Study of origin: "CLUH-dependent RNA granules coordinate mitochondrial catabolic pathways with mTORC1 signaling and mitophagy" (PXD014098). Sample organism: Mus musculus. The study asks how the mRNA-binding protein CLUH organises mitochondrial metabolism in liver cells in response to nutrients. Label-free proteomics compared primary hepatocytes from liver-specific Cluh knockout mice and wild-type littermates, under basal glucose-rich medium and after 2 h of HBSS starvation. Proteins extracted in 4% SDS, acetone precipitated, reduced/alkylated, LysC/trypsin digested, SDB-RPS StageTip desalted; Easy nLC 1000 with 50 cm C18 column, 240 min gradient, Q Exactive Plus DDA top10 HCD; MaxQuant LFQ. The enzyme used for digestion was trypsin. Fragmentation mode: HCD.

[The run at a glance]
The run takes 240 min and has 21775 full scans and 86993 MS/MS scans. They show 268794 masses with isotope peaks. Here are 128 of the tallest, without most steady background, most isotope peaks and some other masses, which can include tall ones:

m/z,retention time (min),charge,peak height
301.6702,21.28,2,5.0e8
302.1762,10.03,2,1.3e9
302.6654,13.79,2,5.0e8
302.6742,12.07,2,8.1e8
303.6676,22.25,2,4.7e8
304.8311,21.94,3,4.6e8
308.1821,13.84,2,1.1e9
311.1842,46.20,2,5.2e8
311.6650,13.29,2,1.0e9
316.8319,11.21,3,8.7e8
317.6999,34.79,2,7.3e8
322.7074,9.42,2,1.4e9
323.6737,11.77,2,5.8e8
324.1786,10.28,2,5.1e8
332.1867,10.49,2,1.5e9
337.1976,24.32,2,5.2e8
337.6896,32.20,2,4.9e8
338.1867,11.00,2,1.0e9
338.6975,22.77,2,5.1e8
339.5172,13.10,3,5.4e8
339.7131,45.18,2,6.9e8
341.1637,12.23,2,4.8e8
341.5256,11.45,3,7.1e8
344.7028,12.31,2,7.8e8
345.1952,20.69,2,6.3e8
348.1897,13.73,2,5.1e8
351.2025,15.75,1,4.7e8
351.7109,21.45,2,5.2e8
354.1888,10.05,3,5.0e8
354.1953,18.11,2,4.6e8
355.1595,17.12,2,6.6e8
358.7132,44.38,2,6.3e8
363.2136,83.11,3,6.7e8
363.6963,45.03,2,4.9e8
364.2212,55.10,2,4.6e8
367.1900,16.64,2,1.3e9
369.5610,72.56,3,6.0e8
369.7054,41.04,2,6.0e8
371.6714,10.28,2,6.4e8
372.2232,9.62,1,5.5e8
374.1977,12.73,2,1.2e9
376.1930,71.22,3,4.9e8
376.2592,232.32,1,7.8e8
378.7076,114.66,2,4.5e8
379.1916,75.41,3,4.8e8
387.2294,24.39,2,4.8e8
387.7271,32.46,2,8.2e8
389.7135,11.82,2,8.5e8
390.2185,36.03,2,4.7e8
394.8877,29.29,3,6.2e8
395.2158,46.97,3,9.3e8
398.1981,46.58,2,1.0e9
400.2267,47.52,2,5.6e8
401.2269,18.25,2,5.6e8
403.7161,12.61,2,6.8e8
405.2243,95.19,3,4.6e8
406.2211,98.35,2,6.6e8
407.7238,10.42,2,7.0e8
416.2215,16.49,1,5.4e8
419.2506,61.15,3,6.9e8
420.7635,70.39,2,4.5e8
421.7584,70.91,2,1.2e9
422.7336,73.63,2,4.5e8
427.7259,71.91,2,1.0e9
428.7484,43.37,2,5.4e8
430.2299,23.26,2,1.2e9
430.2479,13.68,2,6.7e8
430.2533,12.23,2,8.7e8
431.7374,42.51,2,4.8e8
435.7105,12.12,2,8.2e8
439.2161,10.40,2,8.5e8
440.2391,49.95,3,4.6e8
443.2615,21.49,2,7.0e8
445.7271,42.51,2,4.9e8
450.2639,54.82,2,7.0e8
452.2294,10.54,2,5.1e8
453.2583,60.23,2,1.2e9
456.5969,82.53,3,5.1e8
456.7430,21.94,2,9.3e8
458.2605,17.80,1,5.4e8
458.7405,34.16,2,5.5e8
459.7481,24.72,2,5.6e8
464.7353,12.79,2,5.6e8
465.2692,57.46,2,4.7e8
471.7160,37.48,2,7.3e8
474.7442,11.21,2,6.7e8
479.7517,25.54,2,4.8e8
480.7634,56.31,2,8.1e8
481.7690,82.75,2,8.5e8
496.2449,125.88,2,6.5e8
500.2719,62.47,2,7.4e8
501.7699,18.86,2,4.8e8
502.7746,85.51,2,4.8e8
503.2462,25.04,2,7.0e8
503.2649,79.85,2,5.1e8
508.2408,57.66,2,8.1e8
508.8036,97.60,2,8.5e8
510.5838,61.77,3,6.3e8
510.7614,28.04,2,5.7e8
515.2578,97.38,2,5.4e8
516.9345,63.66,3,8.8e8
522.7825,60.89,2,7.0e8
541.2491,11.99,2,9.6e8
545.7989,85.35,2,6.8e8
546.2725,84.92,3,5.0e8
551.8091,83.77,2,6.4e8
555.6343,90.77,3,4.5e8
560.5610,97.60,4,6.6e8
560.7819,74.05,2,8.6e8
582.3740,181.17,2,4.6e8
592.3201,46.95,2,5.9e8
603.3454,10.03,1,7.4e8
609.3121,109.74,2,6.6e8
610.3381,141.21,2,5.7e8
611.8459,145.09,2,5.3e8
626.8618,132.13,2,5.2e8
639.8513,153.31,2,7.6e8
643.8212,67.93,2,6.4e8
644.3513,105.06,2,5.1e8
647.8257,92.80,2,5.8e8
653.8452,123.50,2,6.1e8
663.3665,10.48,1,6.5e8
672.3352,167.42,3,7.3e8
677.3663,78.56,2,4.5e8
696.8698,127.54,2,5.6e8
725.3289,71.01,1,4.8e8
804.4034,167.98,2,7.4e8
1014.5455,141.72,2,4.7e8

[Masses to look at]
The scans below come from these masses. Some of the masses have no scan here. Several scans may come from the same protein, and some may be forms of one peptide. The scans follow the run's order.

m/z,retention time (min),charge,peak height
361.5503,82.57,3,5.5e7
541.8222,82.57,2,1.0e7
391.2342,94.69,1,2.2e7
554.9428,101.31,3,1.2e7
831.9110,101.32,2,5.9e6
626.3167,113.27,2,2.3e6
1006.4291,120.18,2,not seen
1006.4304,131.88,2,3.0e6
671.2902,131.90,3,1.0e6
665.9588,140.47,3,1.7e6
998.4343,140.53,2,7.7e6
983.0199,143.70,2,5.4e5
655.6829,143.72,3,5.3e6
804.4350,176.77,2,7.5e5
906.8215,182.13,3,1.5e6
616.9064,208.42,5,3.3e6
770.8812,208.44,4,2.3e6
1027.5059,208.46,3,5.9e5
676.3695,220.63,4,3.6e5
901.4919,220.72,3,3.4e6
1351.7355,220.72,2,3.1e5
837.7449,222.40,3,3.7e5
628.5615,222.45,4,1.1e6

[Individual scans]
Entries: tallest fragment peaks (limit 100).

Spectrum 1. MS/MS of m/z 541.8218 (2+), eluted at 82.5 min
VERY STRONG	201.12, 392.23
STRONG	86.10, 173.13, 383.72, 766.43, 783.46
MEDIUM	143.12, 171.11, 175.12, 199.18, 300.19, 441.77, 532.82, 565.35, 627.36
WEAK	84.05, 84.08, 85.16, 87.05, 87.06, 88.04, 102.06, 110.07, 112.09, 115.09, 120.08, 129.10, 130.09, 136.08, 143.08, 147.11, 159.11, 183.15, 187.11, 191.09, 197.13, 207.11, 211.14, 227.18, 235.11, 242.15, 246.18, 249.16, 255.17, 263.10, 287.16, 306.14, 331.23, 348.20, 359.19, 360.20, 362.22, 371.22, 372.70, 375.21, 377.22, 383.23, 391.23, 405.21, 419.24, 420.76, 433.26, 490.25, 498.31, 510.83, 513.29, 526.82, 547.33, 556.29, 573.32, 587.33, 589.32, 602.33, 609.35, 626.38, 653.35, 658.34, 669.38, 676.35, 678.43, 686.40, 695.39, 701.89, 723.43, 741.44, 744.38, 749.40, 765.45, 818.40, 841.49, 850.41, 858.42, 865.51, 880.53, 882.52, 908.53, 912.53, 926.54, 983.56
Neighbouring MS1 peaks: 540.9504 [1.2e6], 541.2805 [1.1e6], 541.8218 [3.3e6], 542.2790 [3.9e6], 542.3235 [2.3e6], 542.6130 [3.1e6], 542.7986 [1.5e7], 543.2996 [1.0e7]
Matched peaks:
  84.08 imm(K-NH3)
  86.10 imm(L/I)
  110.07 imm(H)
  129.10 y1-H2O+
  130.09 y1-NH3+
  136.08 imm(Y)
  143.12 a2+
  147.11 y1+
  171.11 b2+
  201.12 y2-NH3+
  242.15 b3+
  306.14 internal-AAY
  331.23 y3+
  348.20 internal-IPH
  377.22 a4+
  405.21 b4+
  433.26 b8++
  532.82 precursor-H2O++
  565.35 y5+
  678.43 y6+
  841.49 y7+
  912.53 y8+
Best candidate: VAAYIPHLAK
Confidence in the match: very high, 99%
Next best: none found
Likely co-fragmented peptide: GGIRYSTDVSVDEVK/3 at m/z 542.28, with y2+ 246.18, y4+ 490.25, y5+ 589.32, y6+ 676.35, b8+ 850.41

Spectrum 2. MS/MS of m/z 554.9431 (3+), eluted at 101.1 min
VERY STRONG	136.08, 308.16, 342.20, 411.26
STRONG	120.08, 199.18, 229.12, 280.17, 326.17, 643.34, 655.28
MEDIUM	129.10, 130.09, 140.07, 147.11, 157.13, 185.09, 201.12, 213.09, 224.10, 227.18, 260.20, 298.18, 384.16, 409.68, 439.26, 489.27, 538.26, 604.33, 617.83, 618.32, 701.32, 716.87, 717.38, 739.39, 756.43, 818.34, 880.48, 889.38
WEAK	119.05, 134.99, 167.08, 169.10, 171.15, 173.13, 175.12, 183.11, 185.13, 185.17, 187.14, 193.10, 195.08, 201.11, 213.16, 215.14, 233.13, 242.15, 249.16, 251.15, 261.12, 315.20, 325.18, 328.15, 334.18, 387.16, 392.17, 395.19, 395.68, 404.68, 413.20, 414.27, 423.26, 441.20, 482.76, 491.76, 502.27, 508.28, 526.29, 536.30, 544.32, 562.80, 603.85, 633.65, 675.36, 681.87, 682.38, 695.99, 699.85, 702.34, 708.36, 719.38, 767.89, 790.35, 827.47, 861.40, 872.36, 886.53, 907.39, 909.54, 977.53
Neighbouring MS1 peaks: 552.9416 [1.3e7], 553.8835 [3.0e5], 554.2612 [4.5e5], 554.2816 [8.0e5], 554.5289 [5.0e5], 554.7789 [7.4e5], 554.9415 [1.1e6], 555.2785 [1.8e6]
Matched peaks:
  129.10 y1-H2O+
  130.09 y1-NH3+
  136.08 imm(Y)
  147.11 y1+
  213.09 b2-H2O+
  242.15 internal-AIG
  260.20 y2+
  328.15 b6-H2O++
  334.18 internal-IGY
  384.16 internal-GYY
  409.68 b7-H2O++
  423.26 y3+
  643.34 y5+
  655.28 b6-H2O+
  708.36 y12-NH3++
  716.87 y12++
  756.43 y6+
  818.34 b7-H2O+
  827.47 y7+
  889.38 b8-H2O+
  907.39 b8+
Best candidate: ETGDRNYAIGYYLK
Confidence in the match: very high, 99%
Next best: none found

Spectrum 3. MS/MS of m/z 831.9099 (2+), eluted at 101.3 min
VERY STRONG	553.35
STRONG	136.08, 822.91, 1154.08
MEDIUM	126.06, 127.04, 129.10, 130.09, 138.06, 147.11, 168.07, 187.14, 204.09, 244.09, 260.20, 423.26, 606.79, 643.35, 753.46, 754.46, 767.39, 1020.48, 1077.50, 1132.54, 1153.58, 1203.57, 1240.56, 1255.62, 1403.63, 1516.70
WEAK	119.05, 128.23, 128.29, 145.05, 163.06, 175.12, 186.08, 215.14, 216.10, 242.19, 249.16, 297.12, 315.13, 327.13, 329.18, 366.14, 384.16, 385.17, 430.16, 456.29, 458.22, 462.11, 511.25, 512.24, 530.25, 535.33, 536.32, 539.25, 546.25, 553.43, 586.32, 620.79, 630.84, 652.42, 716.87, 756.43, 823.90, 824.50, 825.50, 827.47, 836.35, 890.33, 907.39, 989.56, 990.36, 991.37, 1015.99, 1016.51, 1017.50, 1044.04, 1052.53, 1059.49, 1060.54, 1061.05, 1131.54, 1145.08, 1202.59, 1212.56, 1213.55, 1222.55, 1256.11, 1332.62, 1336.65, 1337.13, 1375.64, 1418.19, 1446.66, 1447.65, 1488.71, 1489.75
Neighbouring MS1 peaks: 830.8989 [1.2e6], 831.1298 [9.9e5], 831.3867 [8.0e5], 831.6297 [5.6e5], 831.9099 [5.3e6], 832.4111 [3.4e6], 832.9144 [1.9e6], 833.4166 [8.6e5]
The same neutral mass as scan 2, at another charge and at about the same time. Shared peaks include scan 2's b8+, y1+, y2+, y3+, y5+, y6+, y7+ and y12++.
Matched peaks:
  129.10 y1-H2O+
  130.09 y1-NH3+
  136.08 imm(Y)
  147.11 y1+
  242.19 y2-H2O+
  260.20 y2+
  384.16 internal-GYY
  423.26 y3+
  530.25 b10-H2O++
  539.25 b10++
  586.32 y4+
  620.79 b11++
  630.84 y10++
  643.35 y5+
  716.87 y12++
  756.43 y6+
  767.39 y13++
  822.91 precursor-H2O++
  827.47 y7+
  836.35 b7+
  907.39 b8+
  1020.48 b9+
  1059.49 b10-H2O+
  1077.50 b10+
  1212.56 a11+
  1222.55 b11-H2O+
  1240.56 b11+
  1375.64 a12+
  1403.63 b12+
  1488.71 a13+
  1516.70 b13+
Best candidate: ETGDRNYAIGYYLK
Confidence in the match: very high, 99%
Next best: none found

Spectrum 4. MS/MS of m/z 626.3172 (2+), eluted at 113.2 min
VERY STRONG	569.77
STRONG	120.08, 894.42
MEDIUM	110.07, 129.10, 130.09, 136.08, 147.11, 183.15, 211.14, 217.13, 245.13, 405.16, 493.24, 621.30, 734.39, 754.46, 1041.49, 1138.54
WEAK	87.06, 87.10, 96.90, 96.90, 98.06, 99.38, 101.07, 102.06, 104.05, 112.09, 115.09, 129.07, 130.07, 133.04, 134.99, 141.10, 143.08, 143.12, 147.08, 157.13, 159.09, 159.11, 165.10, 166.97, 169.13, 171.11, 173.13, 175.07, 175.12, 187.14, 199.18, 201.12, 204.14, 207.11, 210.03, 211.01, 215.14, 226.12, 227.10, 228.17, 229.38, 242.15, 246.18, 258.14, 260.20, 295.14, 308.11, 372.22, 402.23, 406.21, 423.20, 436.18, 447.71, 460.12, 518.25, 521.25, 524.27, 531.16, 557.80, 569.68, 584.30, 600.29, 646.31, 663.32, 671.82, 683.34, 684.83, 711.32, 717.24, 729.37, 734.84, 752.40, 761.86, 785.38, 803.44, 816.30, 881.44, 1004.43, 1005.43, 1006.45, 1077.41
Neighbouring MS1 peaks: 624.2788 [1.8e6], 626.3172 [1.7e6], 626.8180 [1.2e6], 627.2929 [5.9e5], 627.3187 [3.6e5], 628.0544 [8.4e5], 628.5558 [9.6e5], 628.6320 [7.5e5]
Matched peaks:
  101.07 imm(Q)
  120.08 imm(F)
  129.10 y1-H2O+
  130.09 y1-NH3+
  133.04 imm(C(cam))
  147.11 y1+
  183.15 a2+
  211.14 b2+
  217.13 internal-PF-CO
  228.17 y2-H2O+
  242.15 internal-LQ
  245.13 internal-PF
  246.18 y2+
  308.11 internal-FC(cam)
  405.16 internal-PFC(cam)
  406.21 y3+
  447.71 y7++
  493.24 y4+
  518.25 b4+
  521.25 y8++
  569.77 y9++
  621.30 y5+
  646.31 internal-PFC(cam)LQ
  734.39 y6+
  894.42 y7+
  1006.45 b8+
  1041.49 y8+
  1138.54 y9+
Best candidate: IPFC(cam)LQSC(cam)VK
Confidence in the match: very high, 99%
Next best: none found

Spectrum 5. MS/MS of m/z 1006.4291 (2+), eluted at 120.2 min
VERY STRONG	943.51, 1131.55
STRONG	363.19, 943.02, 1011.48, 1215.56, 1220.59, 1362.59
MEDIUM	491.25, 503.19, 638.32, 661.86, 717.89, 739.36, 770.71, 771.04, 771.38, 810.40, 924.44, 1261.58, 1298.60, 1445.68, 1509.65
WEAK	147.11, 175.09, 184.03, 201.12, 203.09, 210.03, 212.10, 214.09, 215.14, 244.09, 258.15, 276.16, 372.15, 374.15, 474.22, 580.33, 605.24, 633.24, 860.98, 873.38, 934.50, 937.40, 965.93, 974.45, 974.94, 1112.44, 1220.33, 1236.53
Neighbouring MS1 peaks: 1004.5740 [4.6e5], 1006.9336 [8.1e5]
Matched peaks:
  147.11 y1+
  175.09 a2+
  203.09 b2+
  244.09 internal-NE
  258.15 y2-H2O+
  276.16 y2+
  363.19 y3+
  372.15 internal-AGNE
  374.15 b4+
  474.22 y4-NH3+
  491.25 y4+
  503.19 b5+
  633.24 b6-NH3+
  638.32 y5+
  739.36 y6+
  810.40 y7+
  924.44 y8+
  1011.48 y9+
  1215.56 y11+
  1298.60 y12-CH4SO+
  1362.59 y12+
  1445.68 y13-CH4SO+
  1509.65 y13+
Best candidate: MAGNEFM(ox)GFSNATFQSEK
Confidence in the match: very high, 99%
Next best: none found

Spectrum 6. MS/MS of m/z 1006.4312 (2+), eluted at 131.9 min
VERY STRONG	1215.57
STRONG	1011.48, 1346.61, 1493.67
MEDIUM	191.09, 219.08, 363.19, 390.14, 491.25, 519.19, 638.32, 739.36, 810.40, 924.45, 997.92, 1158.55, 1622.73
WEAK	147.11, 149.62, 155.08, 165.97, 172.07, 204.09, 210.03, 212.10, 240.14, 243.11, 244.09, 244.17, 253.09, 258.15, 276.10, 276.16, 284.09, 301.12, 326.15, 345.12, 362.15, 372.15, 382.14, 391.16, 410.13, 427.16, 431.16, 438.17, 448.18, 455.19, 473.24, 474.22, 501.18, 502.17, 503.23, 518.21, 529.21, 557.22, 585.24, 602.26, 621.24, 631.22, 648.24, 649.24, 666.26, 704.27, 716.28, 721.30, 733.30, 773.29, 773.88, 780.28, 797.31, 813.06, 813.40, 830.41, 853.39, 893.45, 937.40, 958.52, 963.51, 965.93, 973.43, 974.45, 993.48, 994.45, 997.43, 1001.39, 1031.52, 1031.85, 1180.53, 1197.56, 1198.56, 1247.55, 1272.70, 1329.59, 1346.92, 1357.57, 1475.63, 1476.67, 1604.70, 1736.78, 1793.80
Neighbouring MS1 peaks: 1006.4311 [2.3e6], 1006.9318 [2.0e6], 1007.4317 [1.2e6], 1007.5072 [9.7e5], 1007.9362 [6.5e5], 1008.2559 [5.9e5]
The same precursor as scan 5, but 12 min later. A modification may sit on another residue here, which would move the fragments between the two sites. Recurring here: that scan's y3+, y4+, y5+, y6+, y7+, y8+, y9+ and y11+.
Matched peaks:
  147.11 y1+
  155.08 b2-CH4SO+
  172.07 internal-GN
  191.09 a2+
  212.10 b3-CH4SO+
  219.08 b2+
  243.11 internal-AGN
  244.09 internal-NE
  258.15 y2-H2O+
  276.10 b3+
  276.16 y2+
  301.12 internal-GNE
  326.15 b4-CH4SO+
  362.15 a4+
  363.19 y3+
  372.15 internal-AGNE
  390.14 b4+
  391.16 internal-NEF
  448.18 internal-GNEF
  455.19 b5-CH4SO+
  473.24 y4-H2O+
  474.22 y4-NH3+
  491.25 y4+
  501.18 b5-H2O+
  502.17 b5-NH3+
  519.19 b5+
  602.26 b6-CH4SO+
  638.32 y5+
  648.24 b6-H2O+
  649.24 b6-NH3+
  666.26 b6+
  733.30 b7-CH4SO+
  739.36 y6+
  780.28 b7-NH3+
  797.31 b7+
  810.40 y7+
  924.45 y8+
  937.40 b9-CH4SO+
  993.48 y9-H2O+
  994.45 y9-NH3+
  997.43 precursor-H2O++
  997.92 precursor-NH3++
  1001.39 b9+
  1011.48 y9+
  1158.55 y10+
  1197.56 y11-H2O+
  1198.56 y11-NH3+
  1215.57 y11+
  1329.59 y12-NH3+
  1346.61 y12+
  1476.67 y13-NH3+
  1493.67 y13+
  1604.70 y14-H2O+
  1622.73 y14+
  1736.78 y15+
  1793.80 y16+
Best candidate: M(ox)AGNEFMGFSNATFQSEK
Confidence in the match: very high, 99%
Next best: none found

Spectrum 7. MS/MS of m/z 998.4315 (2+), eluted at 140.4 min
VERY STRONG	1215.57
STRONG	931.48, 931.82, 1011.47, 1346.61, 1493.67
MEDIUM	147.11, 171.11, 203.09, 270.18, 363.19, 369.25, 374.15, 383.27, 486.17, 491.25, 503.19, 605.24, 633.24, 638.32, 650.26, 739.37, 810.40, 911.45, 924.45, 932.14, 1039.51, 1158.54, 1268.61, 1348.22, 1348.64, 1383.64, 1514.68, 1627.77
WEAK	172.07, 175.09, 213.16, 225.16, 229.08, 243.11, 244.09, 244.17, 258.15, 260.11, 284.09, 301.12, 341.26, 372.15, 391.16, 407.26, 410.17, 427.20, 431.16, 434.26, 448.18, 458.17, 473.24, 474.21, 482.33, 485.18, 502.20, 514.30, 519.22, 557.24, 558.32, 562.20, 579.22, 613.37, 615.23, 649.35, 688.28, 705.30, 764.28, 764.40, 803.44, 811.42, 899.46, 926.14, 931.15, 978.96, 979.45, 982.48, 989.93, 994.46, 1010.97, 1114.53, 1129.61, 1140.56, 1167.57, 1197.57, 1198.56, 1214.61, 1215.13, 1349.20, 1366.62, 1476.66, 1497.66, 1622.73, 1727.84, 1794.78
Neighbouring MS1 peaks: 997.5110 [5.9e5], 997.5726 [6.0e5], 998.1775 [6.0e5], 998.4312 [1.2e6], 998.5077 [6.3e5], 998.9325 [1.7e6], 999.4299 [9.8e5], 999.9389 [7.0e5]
Relative to scan 5, this peptide measures about 16.00 Da lighter. The peaks in common include that scan's y3+, y4+, y5+, y6+, y7+, y8+, y9+ and y11+. Moved by the same mass: scan 5's y12+ to 1346.61, y13+ to 1493.67.
Matched peaks:
  147.11 y1+
  172.07 internal-GN
  175.09 a2+
  203.09 b2+
  243.11 internal-AGN
  244.09 internal-NE
  258.15 y2-H2O+
  260.11 b3+
  301.12 internal-GNE
  363.19 y3+
  372.15 internal-AGNE
  374.15 b4+
  391.16 internal-NEF
  448.18 internal-GNEF
  473.24 y4-H2O+
  485.18 b5-H2O+
  486.17 b5-NH3+
  491.25 y4+
  503.19 b5+
  633.24 b6-NH3+
  638.32 y5+
  650.26 b6+
  739.37 y6+
  764.28 b7-NH3+
  810.40 y7+
  924.45 y8+
  989.93 precursor-NH3++
  1011.47 y9+
  1158.54 y10+
  1215.57 y11+
  1346.61 y12+
  1476.66 y13-NH3+
  1493.67 y13+
  1622.73 y14+
Best candidate: MAGNEFMGFSNATFQSEK
Confidence in the match: very high, 99%
Next best: none found

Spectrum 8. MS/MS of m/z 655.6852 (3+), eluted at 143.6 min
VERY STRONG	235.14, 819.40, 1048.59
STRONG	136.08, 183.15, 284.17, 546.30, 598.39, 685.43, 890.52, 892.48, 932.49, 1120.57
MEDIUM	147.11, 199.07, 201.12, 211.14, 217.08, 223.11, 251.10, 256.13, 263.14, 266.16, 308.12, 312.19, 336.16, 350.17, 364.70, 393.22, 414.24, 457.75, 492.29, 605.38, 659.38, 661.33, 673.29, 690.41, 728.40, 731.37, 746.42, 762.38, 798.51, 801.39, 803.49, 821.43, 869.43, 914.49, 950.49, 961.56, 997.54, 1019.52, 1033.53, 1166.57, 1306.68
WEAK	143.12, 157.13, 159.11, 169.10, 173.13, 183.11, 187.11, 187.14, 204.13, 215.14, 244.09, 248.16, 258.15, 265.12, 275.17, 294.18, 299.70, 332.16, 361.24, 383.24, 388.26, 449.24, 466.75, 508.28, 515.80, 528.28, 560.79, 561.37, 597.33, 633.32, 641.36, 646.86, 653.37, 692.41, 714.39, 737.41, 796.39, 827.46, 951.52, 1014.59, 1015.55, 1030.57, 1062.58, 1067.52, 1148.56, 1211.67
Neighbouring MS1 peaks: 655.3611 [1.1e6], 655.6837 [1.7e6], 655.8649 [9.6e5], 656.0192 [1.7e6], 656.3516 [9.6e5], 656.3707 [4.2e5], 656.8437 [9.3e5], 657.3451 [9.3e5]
Matched peaks:
  136.08 imm(Y)
  147.11 y1+
  183.15 a2+
  211.14 b2+
  266.16 y2-H2O+
  284.17 y2+
  294.18 b3-H2O+
  312.19 b3+
  336.16 internal-TYA
  383.24 y3+
  449.24 internal-LTYA
  457.75 y8-H2O++
  466.75 y8++
  528.28 b5-H2O+
  546.30 b5+
  560.79 y10++
  641.36 b6-H2O+
  659.38 b6+
  661.33 y5+
  728.40 b7-H2O+
  746.42 b7+
  762.38 y6+
  801.39 y7-H2O+
  819.40 y7+
  827.46 b8-H2O+
  914.49 b9-H2O+
  932.49 y8+
  1015.55 b10-H2O+
  1033.53 y9+
  1120.57 y10+
Best candidate: PLTYAISVSTLGTDYVHK
Confidence in the match: very high, 99%
Next best: none found

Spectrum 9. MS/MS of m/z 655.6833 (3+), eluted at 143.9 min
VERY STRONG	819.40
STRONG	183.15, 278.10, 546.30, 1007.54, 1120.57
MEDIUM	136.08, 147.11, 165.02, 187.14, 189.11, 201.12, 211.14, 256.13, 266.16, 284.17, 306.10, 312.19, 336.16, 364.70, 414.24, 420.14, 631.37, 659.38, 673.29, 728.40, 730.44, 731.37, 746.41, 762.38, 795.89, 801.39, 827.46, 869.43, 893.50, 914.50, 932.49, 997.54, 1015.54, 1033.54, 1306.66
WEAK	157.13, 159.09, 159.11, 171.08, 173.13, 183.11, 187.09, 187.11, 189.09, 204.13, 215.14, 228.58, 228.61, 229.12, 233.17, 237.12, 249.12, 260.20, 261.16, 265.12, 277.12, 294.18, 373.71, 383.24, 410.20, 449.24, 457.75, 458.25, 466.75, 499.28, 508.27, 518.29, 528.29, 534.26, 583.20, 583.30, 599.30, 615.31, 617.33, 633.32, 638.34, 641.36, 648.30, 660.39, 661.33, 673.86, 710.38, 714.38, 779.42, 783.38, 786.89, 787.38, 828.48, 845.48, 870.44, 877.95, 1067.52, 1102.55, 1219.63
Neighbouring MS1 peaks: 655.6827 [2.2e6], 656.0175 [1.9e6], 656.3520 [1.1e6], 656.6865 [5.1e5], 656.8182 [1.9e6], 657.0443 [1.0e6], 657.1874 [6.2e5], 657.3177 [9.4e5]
The same precursor as scan 8 and at about the same time. Recurring here: that scan's y2+, y3+, y5+, y6+, y7+, y8+, y8++ and y10+.
Matched peaks:
  136.08 imm(Y)
  147.11 y1+
  159.11 internal-SV-CO
  171.08 internal-ST-H2O
  173.13 internal-IS-CO
  183.11 internal-IS-H2O
  183.15 a2+
  187.11 internal-SV
  187.14 internal-LT-CO
  189.09 internal-ST
  201.12 internal-IS
  211.14 b2+
  215.14 internal-LT
  237.12 internal-TY-CO
  265.12 internal-TY
  266.16 y2-H2O+
  284.17 y2+
  294.18 b3-H2O+
  312.19 b3+
  336.16 internal-TYA
  383.24 y3+
  410.20 y7++
  449.24 internal-LTYA
  466.75 y8++
  508.27 y9-H2O++
  528.29 b5-H2O+
  546.30 b5+
  641.36 b6-H2O+
  659.38 b6+
  661.33 y5+
  710.38 y13++
  728.40 b7-H2O+
  746.41 b7+
  762.38 y6+
  801.39 y7-H2O+
  819.40 y7+
  827.46 b8-H2O+
  845.48 b8+
  877.95 y16++
  914.50 b9-H2O+
  932.49 y8+
  1015.54 b10-H2O+
  1102.55 y10-H2O+
  1120.57 y10+
  1219.63 y11+
  1306.66 y12+
Best candidate: PLTYAISVSTLGTDYVHK
Confidence in the match: very high, 99%
Next best: none found

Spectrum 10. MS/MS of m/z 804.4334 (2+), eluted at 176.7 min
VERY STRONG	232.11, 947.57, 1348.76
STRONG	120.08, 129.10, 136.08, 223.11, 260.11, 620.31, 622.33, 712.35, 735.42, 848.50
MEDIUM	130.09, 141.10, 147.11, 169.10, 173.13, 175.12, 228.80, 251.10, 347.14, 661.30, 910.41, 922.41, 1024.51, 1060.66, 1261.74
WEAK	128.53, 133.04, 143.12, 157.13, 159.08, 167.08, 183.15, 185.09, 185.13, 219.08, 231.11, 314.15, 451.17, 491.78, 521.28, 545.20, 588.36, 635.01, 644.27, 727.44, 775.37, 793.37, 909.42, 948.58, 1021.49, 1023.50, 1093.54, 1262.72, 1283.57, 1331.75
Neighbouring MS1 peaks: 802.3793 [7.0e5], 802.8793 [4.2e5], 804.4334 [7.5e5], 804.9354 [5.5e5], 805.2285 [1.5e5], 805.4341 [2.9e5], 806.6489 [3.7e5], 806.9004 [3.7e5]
Matched peaks:
  120.08 imm(F)
  133.04 a1+
  175.12 y1+
  232.11 a2+
  260.11 b2+
  347.14 b3+
  521.28 y4+
  622.33 y5+
  644.27 b6-NH3+
  661.30 b6+
  735.42 y6+
  848.50 y7+
  947.57 y8+
  1060.66 y9+
  1261.74 y11+
  1348.76 y12+
Best candidate: C(cam)VSSNIVLLTQAFR
Confidence in the match: very high, 99%
Next best: none found

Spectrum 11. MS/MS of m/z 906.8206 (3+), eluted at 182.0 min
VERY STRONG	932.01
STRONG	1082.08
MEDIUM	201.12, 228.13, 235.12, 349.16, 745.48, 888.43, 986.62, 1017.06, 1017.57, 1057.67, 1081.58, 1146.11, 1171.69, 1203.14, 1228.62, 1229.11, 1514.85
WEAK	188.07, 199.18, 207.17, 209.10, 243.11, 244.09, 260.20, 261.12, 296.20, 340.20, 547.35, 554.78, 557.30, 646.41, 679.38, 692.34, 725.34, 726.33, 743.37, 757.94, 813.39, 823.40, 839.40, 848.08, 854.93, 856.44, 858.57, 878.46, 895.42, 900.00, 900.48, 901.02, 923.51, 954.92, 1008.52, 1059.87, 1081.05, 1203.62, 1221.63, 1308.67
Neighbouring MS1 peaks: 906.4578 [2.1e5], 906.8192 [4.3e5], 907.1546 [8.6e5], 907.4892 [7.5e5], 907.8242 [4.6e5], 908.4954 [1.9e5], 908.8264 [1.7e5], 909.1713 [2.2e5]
Matched peaks:
  201.12 b2+
  228.13 internal-LN
  235.12 internal-PH
  243.11 internal-NAG
  244.09 internal-NE
  260.20 y2+
  296.20 b3-H2O+
  349.16 internal-PHN
  547.35 y5+
  557.30 b5+
  646.41 y6+
  725.34 b7-H2O+
  726.33 b7-NH3+
  743.37 b7+
  745.48 y7+
  757.94 y15++
  839.40 b8-NH3+
  856.44 b8+
  858.57 y8+
  895.42 b17++
  923.51 y18-NH3++
  932.01 y18++
  986.62 y10+
  1017.06 y20++
  1057.67 y11+
  1081.58 y21++
  1082.08 y21++ iso1
  1146.11 y22++
  1171.69 y12+
  1203.14 y23++
  1221.63 b24-NH3++
  1514.85 y15+
Best candidate: LSLNEEGIPHNPM(ox)VNAGAIVVSSLIK
Confidence in the match: very high, 99%
Next best: none found

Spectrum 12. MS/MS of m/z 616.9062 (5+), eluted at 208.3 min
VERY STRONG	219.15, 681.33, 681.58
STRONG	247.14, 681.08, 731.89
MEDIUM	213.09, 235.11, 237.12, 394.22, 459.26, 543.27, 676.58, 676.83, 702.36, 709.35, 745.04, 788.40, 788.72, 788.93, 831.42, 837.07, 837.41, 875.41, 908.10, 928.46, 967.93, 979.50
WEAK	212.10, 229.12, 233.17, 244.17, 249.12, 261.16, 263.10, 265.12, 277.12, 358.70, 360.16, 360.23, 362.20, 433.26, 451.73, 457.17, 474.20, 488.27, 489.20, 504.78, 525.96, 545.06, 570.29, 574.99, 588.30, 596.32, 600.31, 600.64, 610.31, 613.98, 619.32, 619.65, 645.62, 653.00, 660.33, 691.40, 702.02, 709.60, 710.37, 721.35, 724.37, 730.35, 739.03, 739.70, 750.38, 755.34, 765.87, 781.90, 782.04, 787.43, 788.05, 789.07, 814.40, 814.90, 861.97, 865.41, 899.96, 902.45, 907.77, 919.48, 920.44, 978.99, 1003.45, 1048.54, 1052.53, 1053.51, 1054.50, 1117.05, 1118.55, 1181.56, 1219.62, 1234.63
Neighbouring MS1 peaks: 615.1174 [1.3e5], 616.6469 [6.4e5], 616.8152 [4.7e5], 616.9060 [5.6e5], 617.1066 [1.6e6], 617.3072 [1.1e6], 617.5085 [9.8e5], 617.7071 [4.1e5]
Matched peaks:
  219.15 a2+
  247.14 b2+
  261.16 y3+
  358.70 y7++
  360.16 internal-PDF
  360.23 b3+
  362.20 y4+
  394.22 y8++
  451.73 y9++
  459.26 y5+
  489.20 internal-PDFE
  545.06 y24^5
  570.29 y6-H2O+
  588.30 y6+
  600.31 y16+++
  619.32 y17+++
  619.65 y17+++ iso1
  653.00 y18+++
  702.02 y19+++
  745.04 y20+++
  781.90 y14++
  787.43 y8+
  788.05 y21+++
  831.42 y15++
  837.07 y22+++
  837.41 y22+++ iso1
  875.41 y23+++
  899.96 y16++
  902.45 y9+
  907.77 y24+++
  908.10 y24+++ iso1
  928.46 y17++
  978.99 y18++
  1052.53 y19++
  1117.05 y20++
  1181.56 y21++
Best candidate: FVIPDFEEFTGHVDRIFEDAKEPTGGK
Confidence in the match: very high, 99%
Next best: none found

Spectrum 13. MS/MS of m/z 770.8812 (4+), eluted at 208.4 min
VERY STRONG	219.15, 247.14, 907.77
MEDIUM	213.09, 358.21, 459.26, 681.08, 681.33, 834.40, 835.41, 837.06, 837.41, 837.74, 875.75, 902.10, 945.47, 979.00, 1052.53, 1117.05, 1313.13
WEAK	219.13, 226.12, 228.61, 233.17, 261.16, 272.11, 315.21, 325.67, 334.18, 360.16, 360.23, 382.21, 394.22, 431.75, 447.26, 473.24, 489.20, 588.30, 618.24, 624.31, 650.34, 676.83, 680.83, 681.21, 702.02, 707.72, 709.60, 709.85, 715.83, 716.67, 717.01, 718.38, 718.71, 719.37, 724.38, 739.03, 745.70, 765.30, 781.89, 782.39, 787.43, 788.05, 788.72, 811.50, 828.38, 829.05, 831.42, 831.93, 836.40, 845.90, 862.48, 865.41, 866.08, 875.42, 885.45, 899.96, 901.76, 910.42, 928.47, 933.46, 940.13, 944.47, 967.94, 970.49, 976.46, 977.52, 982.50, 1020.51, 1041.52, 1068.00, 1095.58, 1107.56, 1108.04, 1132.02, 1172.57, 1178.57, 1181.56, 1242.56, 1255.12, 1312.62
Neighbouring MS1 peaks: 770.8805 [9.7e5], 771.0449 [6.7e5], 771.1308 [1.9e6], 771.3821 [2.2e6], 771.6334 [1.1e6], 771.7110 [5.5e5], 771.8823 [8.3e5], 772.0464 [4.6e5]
The same neutral mass as scan 12, in a different charge state and at about the same time. Shared peaks include scan 12's y19++, y19+++, y20++, y21++, y21+++, y22+++, y23+++ and y24+++.
Matched peaks:
  213.09 internal-PD
  219.15 a2+
  247.14 b2+
  261.16 y3+
  360.16 internal-PDF
  360.23 b3+
  394.22 y8++
  459.26 y5+
  473.24 internal-IPDF
  489.20 internal-PDFE
  588.30 y6+
  618.24 internal-PDFEE
  681.08 y24++++
  681.33 y24++++ iso1
  702.02 y19+++
  719.37 b6+
  724.38 y13++
  781.89 y14++
  787.43 y8+
  788.05 y21+++
  831.42 y15++
  837.06 y22+++
  875.42 y23+++
  875.75 y23+++ iso1
  899.96 y16++
  907.77 y24+++
  928.47 y17++
  945.47 y25+++
  970.49 y18-NH3++
  979.00 y18++
  1052.53 y19++
  1108.04 y20-H2O++
  1117.05 y20++
  1172.57 y21-H2O++
  1178.57 y11+
  1181.56 y21++
  1255.12 y22++
  1312.62 y23++
  1313.13 y23++ iso1
Best candidate: FVIPDFEEFTGHVDRIFEDAKEPTGGK
Confidence in the match: very high, 99%
Next best: none found

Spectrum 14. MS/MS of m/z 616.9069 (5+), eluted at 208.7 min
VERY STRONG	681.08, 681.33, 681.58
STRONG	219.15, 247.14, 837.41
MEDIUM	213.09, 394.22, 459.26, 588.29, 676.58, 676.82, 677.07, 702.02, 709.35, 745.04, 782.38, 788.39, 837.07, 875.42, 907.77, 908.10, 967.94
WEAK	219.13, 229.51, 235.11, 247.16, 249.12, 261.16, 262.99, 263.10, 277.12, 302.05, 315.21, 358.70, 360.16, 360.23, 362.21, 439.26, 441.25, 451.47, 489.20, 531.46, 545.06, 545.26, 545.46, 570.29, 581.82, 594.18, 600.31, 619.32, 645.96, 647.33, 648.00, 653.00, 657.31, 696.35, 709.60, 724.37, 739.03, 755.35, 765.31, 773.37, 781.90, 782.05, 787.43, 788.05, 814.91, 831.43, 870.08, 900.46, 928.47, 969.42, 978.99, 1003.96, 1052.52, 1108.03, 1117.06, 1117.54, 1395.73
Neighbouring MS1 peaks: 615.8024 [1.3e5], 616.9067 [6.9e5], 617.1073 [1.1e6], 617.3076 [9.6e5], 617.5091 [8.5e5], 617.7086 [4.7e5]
Same neutral mass as scan 13, at another charge and at about the same time. Shared peaks include that scan's y18++, y19++, y19+++, y20++, y21+++, y22+++, y23+++ and y24+++.
Matched peaks:
  213.09 internal-PD
  219.15 a2+
  235.11 internal-DF-CO
  247.14 b2+
  249.12 internal-FT
  261.16 y3+
  263.10 internal-DF
  277.12 internal-FE
  358.70 y7++
  360.16 internal-PDF
  360.23 b3+
  362.21 y4+
  394.22 y8++
  441.25 y5-H2O+
  459.26 y5+
  489.20 internal-PDFE
  545.06 y24^5
  545.26 y24^5 iso1
  545.46 y24^5 iso2
  570.29 y6-H2O+
  588.29 y6+
  600.31 y16+++
  619.32 y17+++
  653.00 y18+++
  702.02 y19+++
  745.04 y20+++
  765.31 internal-PDFEEF
  781.90 y14++
  787.43 y8+
  788.05 y21+++
  788.39 y21+++ iso1
  831.43 y15++
  837.07 y22+++
  837.41 y22+++ iso1
  875.42 y23+++
  907.77 y24+++
  908.10 y24+++ iso1
  928.47 y17++
  978.99 y18++
  1052.52 y19++
  1108.03 y20-H2O++
  1117.06 y20++
Best candidate: FVIPDFEEFTGHVDRIFEDAKEPTGGK
Confidence in the match: very high, 99%
Next best: none found

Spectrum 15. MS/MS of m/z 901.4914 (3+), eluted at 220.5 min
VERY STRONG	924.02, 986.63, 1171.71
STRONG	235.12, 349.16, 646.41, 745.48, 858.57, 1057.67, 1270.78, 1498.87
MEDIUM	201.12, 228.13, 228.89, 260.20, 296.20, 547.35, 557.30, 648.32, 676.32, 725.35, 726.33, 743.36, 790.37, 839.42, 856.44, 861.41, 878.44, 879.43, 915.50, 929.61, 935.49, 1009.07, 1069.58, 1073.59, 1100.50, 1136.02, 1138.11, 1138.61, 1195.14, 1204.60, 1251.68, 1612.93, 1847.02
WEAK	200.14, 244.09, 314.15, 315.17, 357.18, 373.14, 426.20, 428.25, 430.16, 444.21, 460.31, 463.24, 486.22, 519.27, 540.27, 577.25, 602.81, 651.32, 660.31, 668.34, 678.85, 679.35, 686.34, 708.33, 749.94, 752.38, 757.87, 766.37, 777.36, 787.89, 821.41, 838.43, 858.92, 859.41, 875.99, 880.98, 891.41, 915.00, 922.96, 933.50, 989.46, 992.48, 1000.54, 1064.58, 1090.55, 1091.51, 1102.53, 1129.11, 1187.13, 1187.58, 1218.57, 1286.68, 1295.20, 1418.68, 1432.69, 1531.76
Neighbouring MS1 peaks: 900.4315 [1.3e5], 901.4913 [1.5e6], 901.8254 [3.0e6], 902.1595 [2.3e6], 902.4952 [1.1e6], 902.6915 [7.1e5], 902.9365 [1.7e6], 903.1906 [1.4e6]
Compared with scan 11, this peptide measures about 15.99 Da lighter. Recurring here: that scan's y2+, y5+, y6+, y7+, y8+, y10+, y11+ and y12+. Moved by the same mass, divided by the ion's charge: that scan's y15+ to 1498.87, y15++ to 749.94, y18++ to 924.02, y20++ to 1009.07, y21++ to 1073.59.
Matched peaks:
  200.14 internal-LN-CO
  201.12 b2+
  228.13 internal-LN
  235.12 internal-PH
  244.09 internal-NE
  260.20 y2+
  296.20 b3-H2O+
  314.15 internal-NAGA
  315.17 internal-SLN
  349.16 internal-PHN
  357.18 internal-LNE
  373.14 internal-NEE
  428.25 b4+
  430.16 internal-NEEG
  444.21 internal-SLNE
  460.31 y4+
  486.22 internal-LNEE
  540.27 b5-NH3+
  547.35 y5+
  557.30 b5+
  577.25 internal-PHNPM
  602.81 b11++
  646.41 y6+
  668.34 b6-H2O+
  676.32 internal-PHNPMV
  686.34 b6+
  708.33 b13-NH3++
  725.35 b7-H2O+
  726.33 b7-NH3+
  743.36 b7+
  745.48 y7+
  749.94 y15++
  757.87 b14-NH3++
  838.43 b8-H2O+
  839.42 b8-NH3+
  856.44 b8+
  858.57 y8+
  858.92 b16++
  878.44 b17-H2O++
  915.50 y18-NH3++
  922.96 b18++
  924.02 y18++
  929.61 y9+
  935.49 b9-H2O+
  986.63 y10+
  1009.07 y20++
  1057.67 y11+
  1064.58 y21-H2O++
  1073.59 y21++
  1090.55 b10+
  1129.11 y22-H2O++
  1138.11 y22++
  1138.61 y22++ iso1
  1171.71 y12+
  1187.58 b11-NH3+
  1195.14 y23++
  1204.60 b11+
  1251.68 y24++
  1270.78 y13+
  1286.68 y25-NH3++
  1295.20 y25++
  1432.69 b13+
  1498.87 y15+
  1531.76 b14+
  1612.93 y16+
  1847.02 y18+
Best candidate: LSLNEEGIPHNPMVNAGAIVVSSLIK
Confidence in the match: very high, 99%
Next best: none found

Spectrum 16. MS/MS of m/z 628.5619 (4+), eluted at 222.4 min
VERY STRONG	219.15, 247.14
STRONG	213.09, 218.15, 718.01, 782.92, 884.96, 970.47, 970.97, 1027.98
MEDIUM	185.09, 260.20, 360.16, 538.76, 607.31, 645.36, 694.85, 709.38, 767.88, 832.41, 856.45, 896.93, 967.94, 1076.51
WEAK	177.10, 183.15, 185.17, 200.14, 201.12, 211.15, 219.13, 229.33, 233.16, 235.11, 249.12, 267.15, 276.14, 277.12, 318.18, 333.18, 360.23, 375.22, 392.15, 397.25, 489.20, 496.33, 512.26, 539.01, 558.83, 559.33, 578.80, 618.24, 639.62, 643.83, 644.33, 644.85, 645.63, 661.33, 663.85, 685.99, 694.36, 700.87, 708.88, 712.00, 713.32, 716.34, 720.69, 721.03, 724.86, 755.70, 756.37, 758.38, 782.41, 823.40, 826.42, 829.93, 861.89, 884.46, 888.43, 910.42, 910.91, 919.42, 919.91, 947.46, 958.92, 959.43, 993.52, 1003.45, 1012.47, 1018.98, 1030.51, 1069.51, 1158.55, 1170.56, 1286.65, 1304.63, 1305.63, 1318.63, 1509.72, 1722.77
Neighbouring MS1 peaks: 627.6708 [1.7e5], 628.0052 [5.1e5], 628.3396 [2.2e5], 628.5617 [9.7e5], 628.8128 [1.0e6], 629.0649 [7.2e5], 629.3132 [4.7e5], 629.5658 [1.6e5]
Against scan 12, the neutral mass is about 569.28 Da lighter. Recurring here: that scan's b2+ and b3+. Shifted by that mass, divided by the ion's charge: that scan's y8+ to 218.15 (y2+ here), y9+ to 333.18 (y3+ here), y17++ to 643.83 (y11++ here), y18++ to 694.36 (y12++ here), y19++ to 767.88 (y13++ here).
Matched peaks:
  183.15 internal-IP-CO
  185.09 internal-PD-CO
  200.14 y2-H2O+
  201.12 y2-NH3+
  211.15 internal-IP
  213.09 internal-PD
  218.15 y2+
  219.15 a2+
  247.14 b2+
  249.12 internal-FT
  277.12 internal-FE
  333.18 y3+
  360.16 internal-PDF
  360.23 b3+
  392.15 internal-DFE
  489.20 internal-PDFE
  512.26 y13+++
  538.76 y18++++
  539.01 y18++++ iso1
  618.24 internal-PDFEE
  643.83 y11++
  644.33 y11++ iso1
  694.36 y12++
  694.85 y12++ iso1
  718.01 y18+++
  755.70 y19+++
  767.88 y13++
  823.40 y14-H2O++
  832.41 y14++
  896.93 y15++
  970.47 y16++
  970.97 y16++ iso1
  1018.98 y17-H2O++
  1027.98 y17++
  1076.51 y18++
  1286.65 y11+
Best candidate: FVIPDFEEFTGHVDRIFEDAK
Confidence in the match: very high, 99%
Next best: none found

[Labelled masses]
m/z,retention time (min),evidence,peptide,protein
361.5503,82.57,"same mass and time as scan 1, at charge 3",VAAYIPHLAK,Gls2
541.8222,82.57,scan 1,VAAYIPHLAK,Gls2
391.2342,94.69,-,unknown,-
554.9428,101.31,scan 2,ETGDRNYAIGYYLK,Gls2
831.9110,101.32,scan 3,ETGDRNYAIGYYLK,Gls2
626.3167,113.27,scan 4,IPFC(cam)LQSC(cam)VK,Gls2
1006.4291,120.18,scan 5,MAGNEFM(ox)GFSNATFQSEK,Gls2
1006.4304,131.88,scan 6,M(ox)AGNEFMGFSNATFQSEK,Gls2
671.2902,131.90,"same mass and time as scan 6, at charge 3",M(ox)AGNEFMGFSNATFQSEK,Gls2
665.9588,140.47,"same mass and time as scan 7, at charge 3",MAGNEFMGFSNATFQSEK,Gls2
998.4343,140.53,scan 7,MAGNEFMGFSNATFQSEK,Gls2
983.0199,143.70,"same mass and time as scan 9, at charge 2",PLTYAISVSTLGTDYVHK,Gls2
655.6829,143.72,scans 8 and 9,PLTYAISVSTLGTDYVHK,Gls2
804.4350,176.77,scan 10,C(cam)VSSNIVLLTQAFR,Gls2
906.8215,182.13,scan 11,LSLNEEGIPHNPM(ox)VNAGAIVVSSLIK,Gls2
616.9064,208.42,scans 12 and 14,FVIPDFEEFTGHVDRIFEDAKEPTGGK,Gls2
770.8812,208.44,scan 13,FVIPDFEEFTGHVDRIFEDAKEPTGGK,Gls2
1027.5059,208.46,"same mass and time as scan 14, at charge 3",FVIPDFEEFTGHVDRIFEDAKEPTGGK,Gls2
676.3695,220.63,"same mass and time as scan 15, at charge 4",LSLNEEGIPHNPMVNAGAIVVSSLIK,Gls2
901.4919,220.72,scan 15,LSLNEEGIPHNPMVNAGAIVVSSLIK,Gls2
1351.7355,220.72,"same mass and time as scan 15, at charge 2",LSLNEEGIPHNPMVNAGAIVVSSLIK,Gls2
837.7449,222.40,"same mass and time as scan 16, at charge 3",FVIPDFEEFTGHVDRIFEDAK,Gls2
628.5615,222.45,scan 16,FVIPDFEEFTGHVDRIFEDAK,Gls2

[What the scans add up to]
- Scans 1, 2, 3, 4, 5, 6, 7, 8, 9, 10, 11, 12, 13, 14, 15 and 16: 9 peptides of Glutaminase liver isoform, mitochondrial (Gls2, Q571F8). These scans cover residues 136-149, 152-188, 213-240, 254-279 and 298-329 of its 602 residues.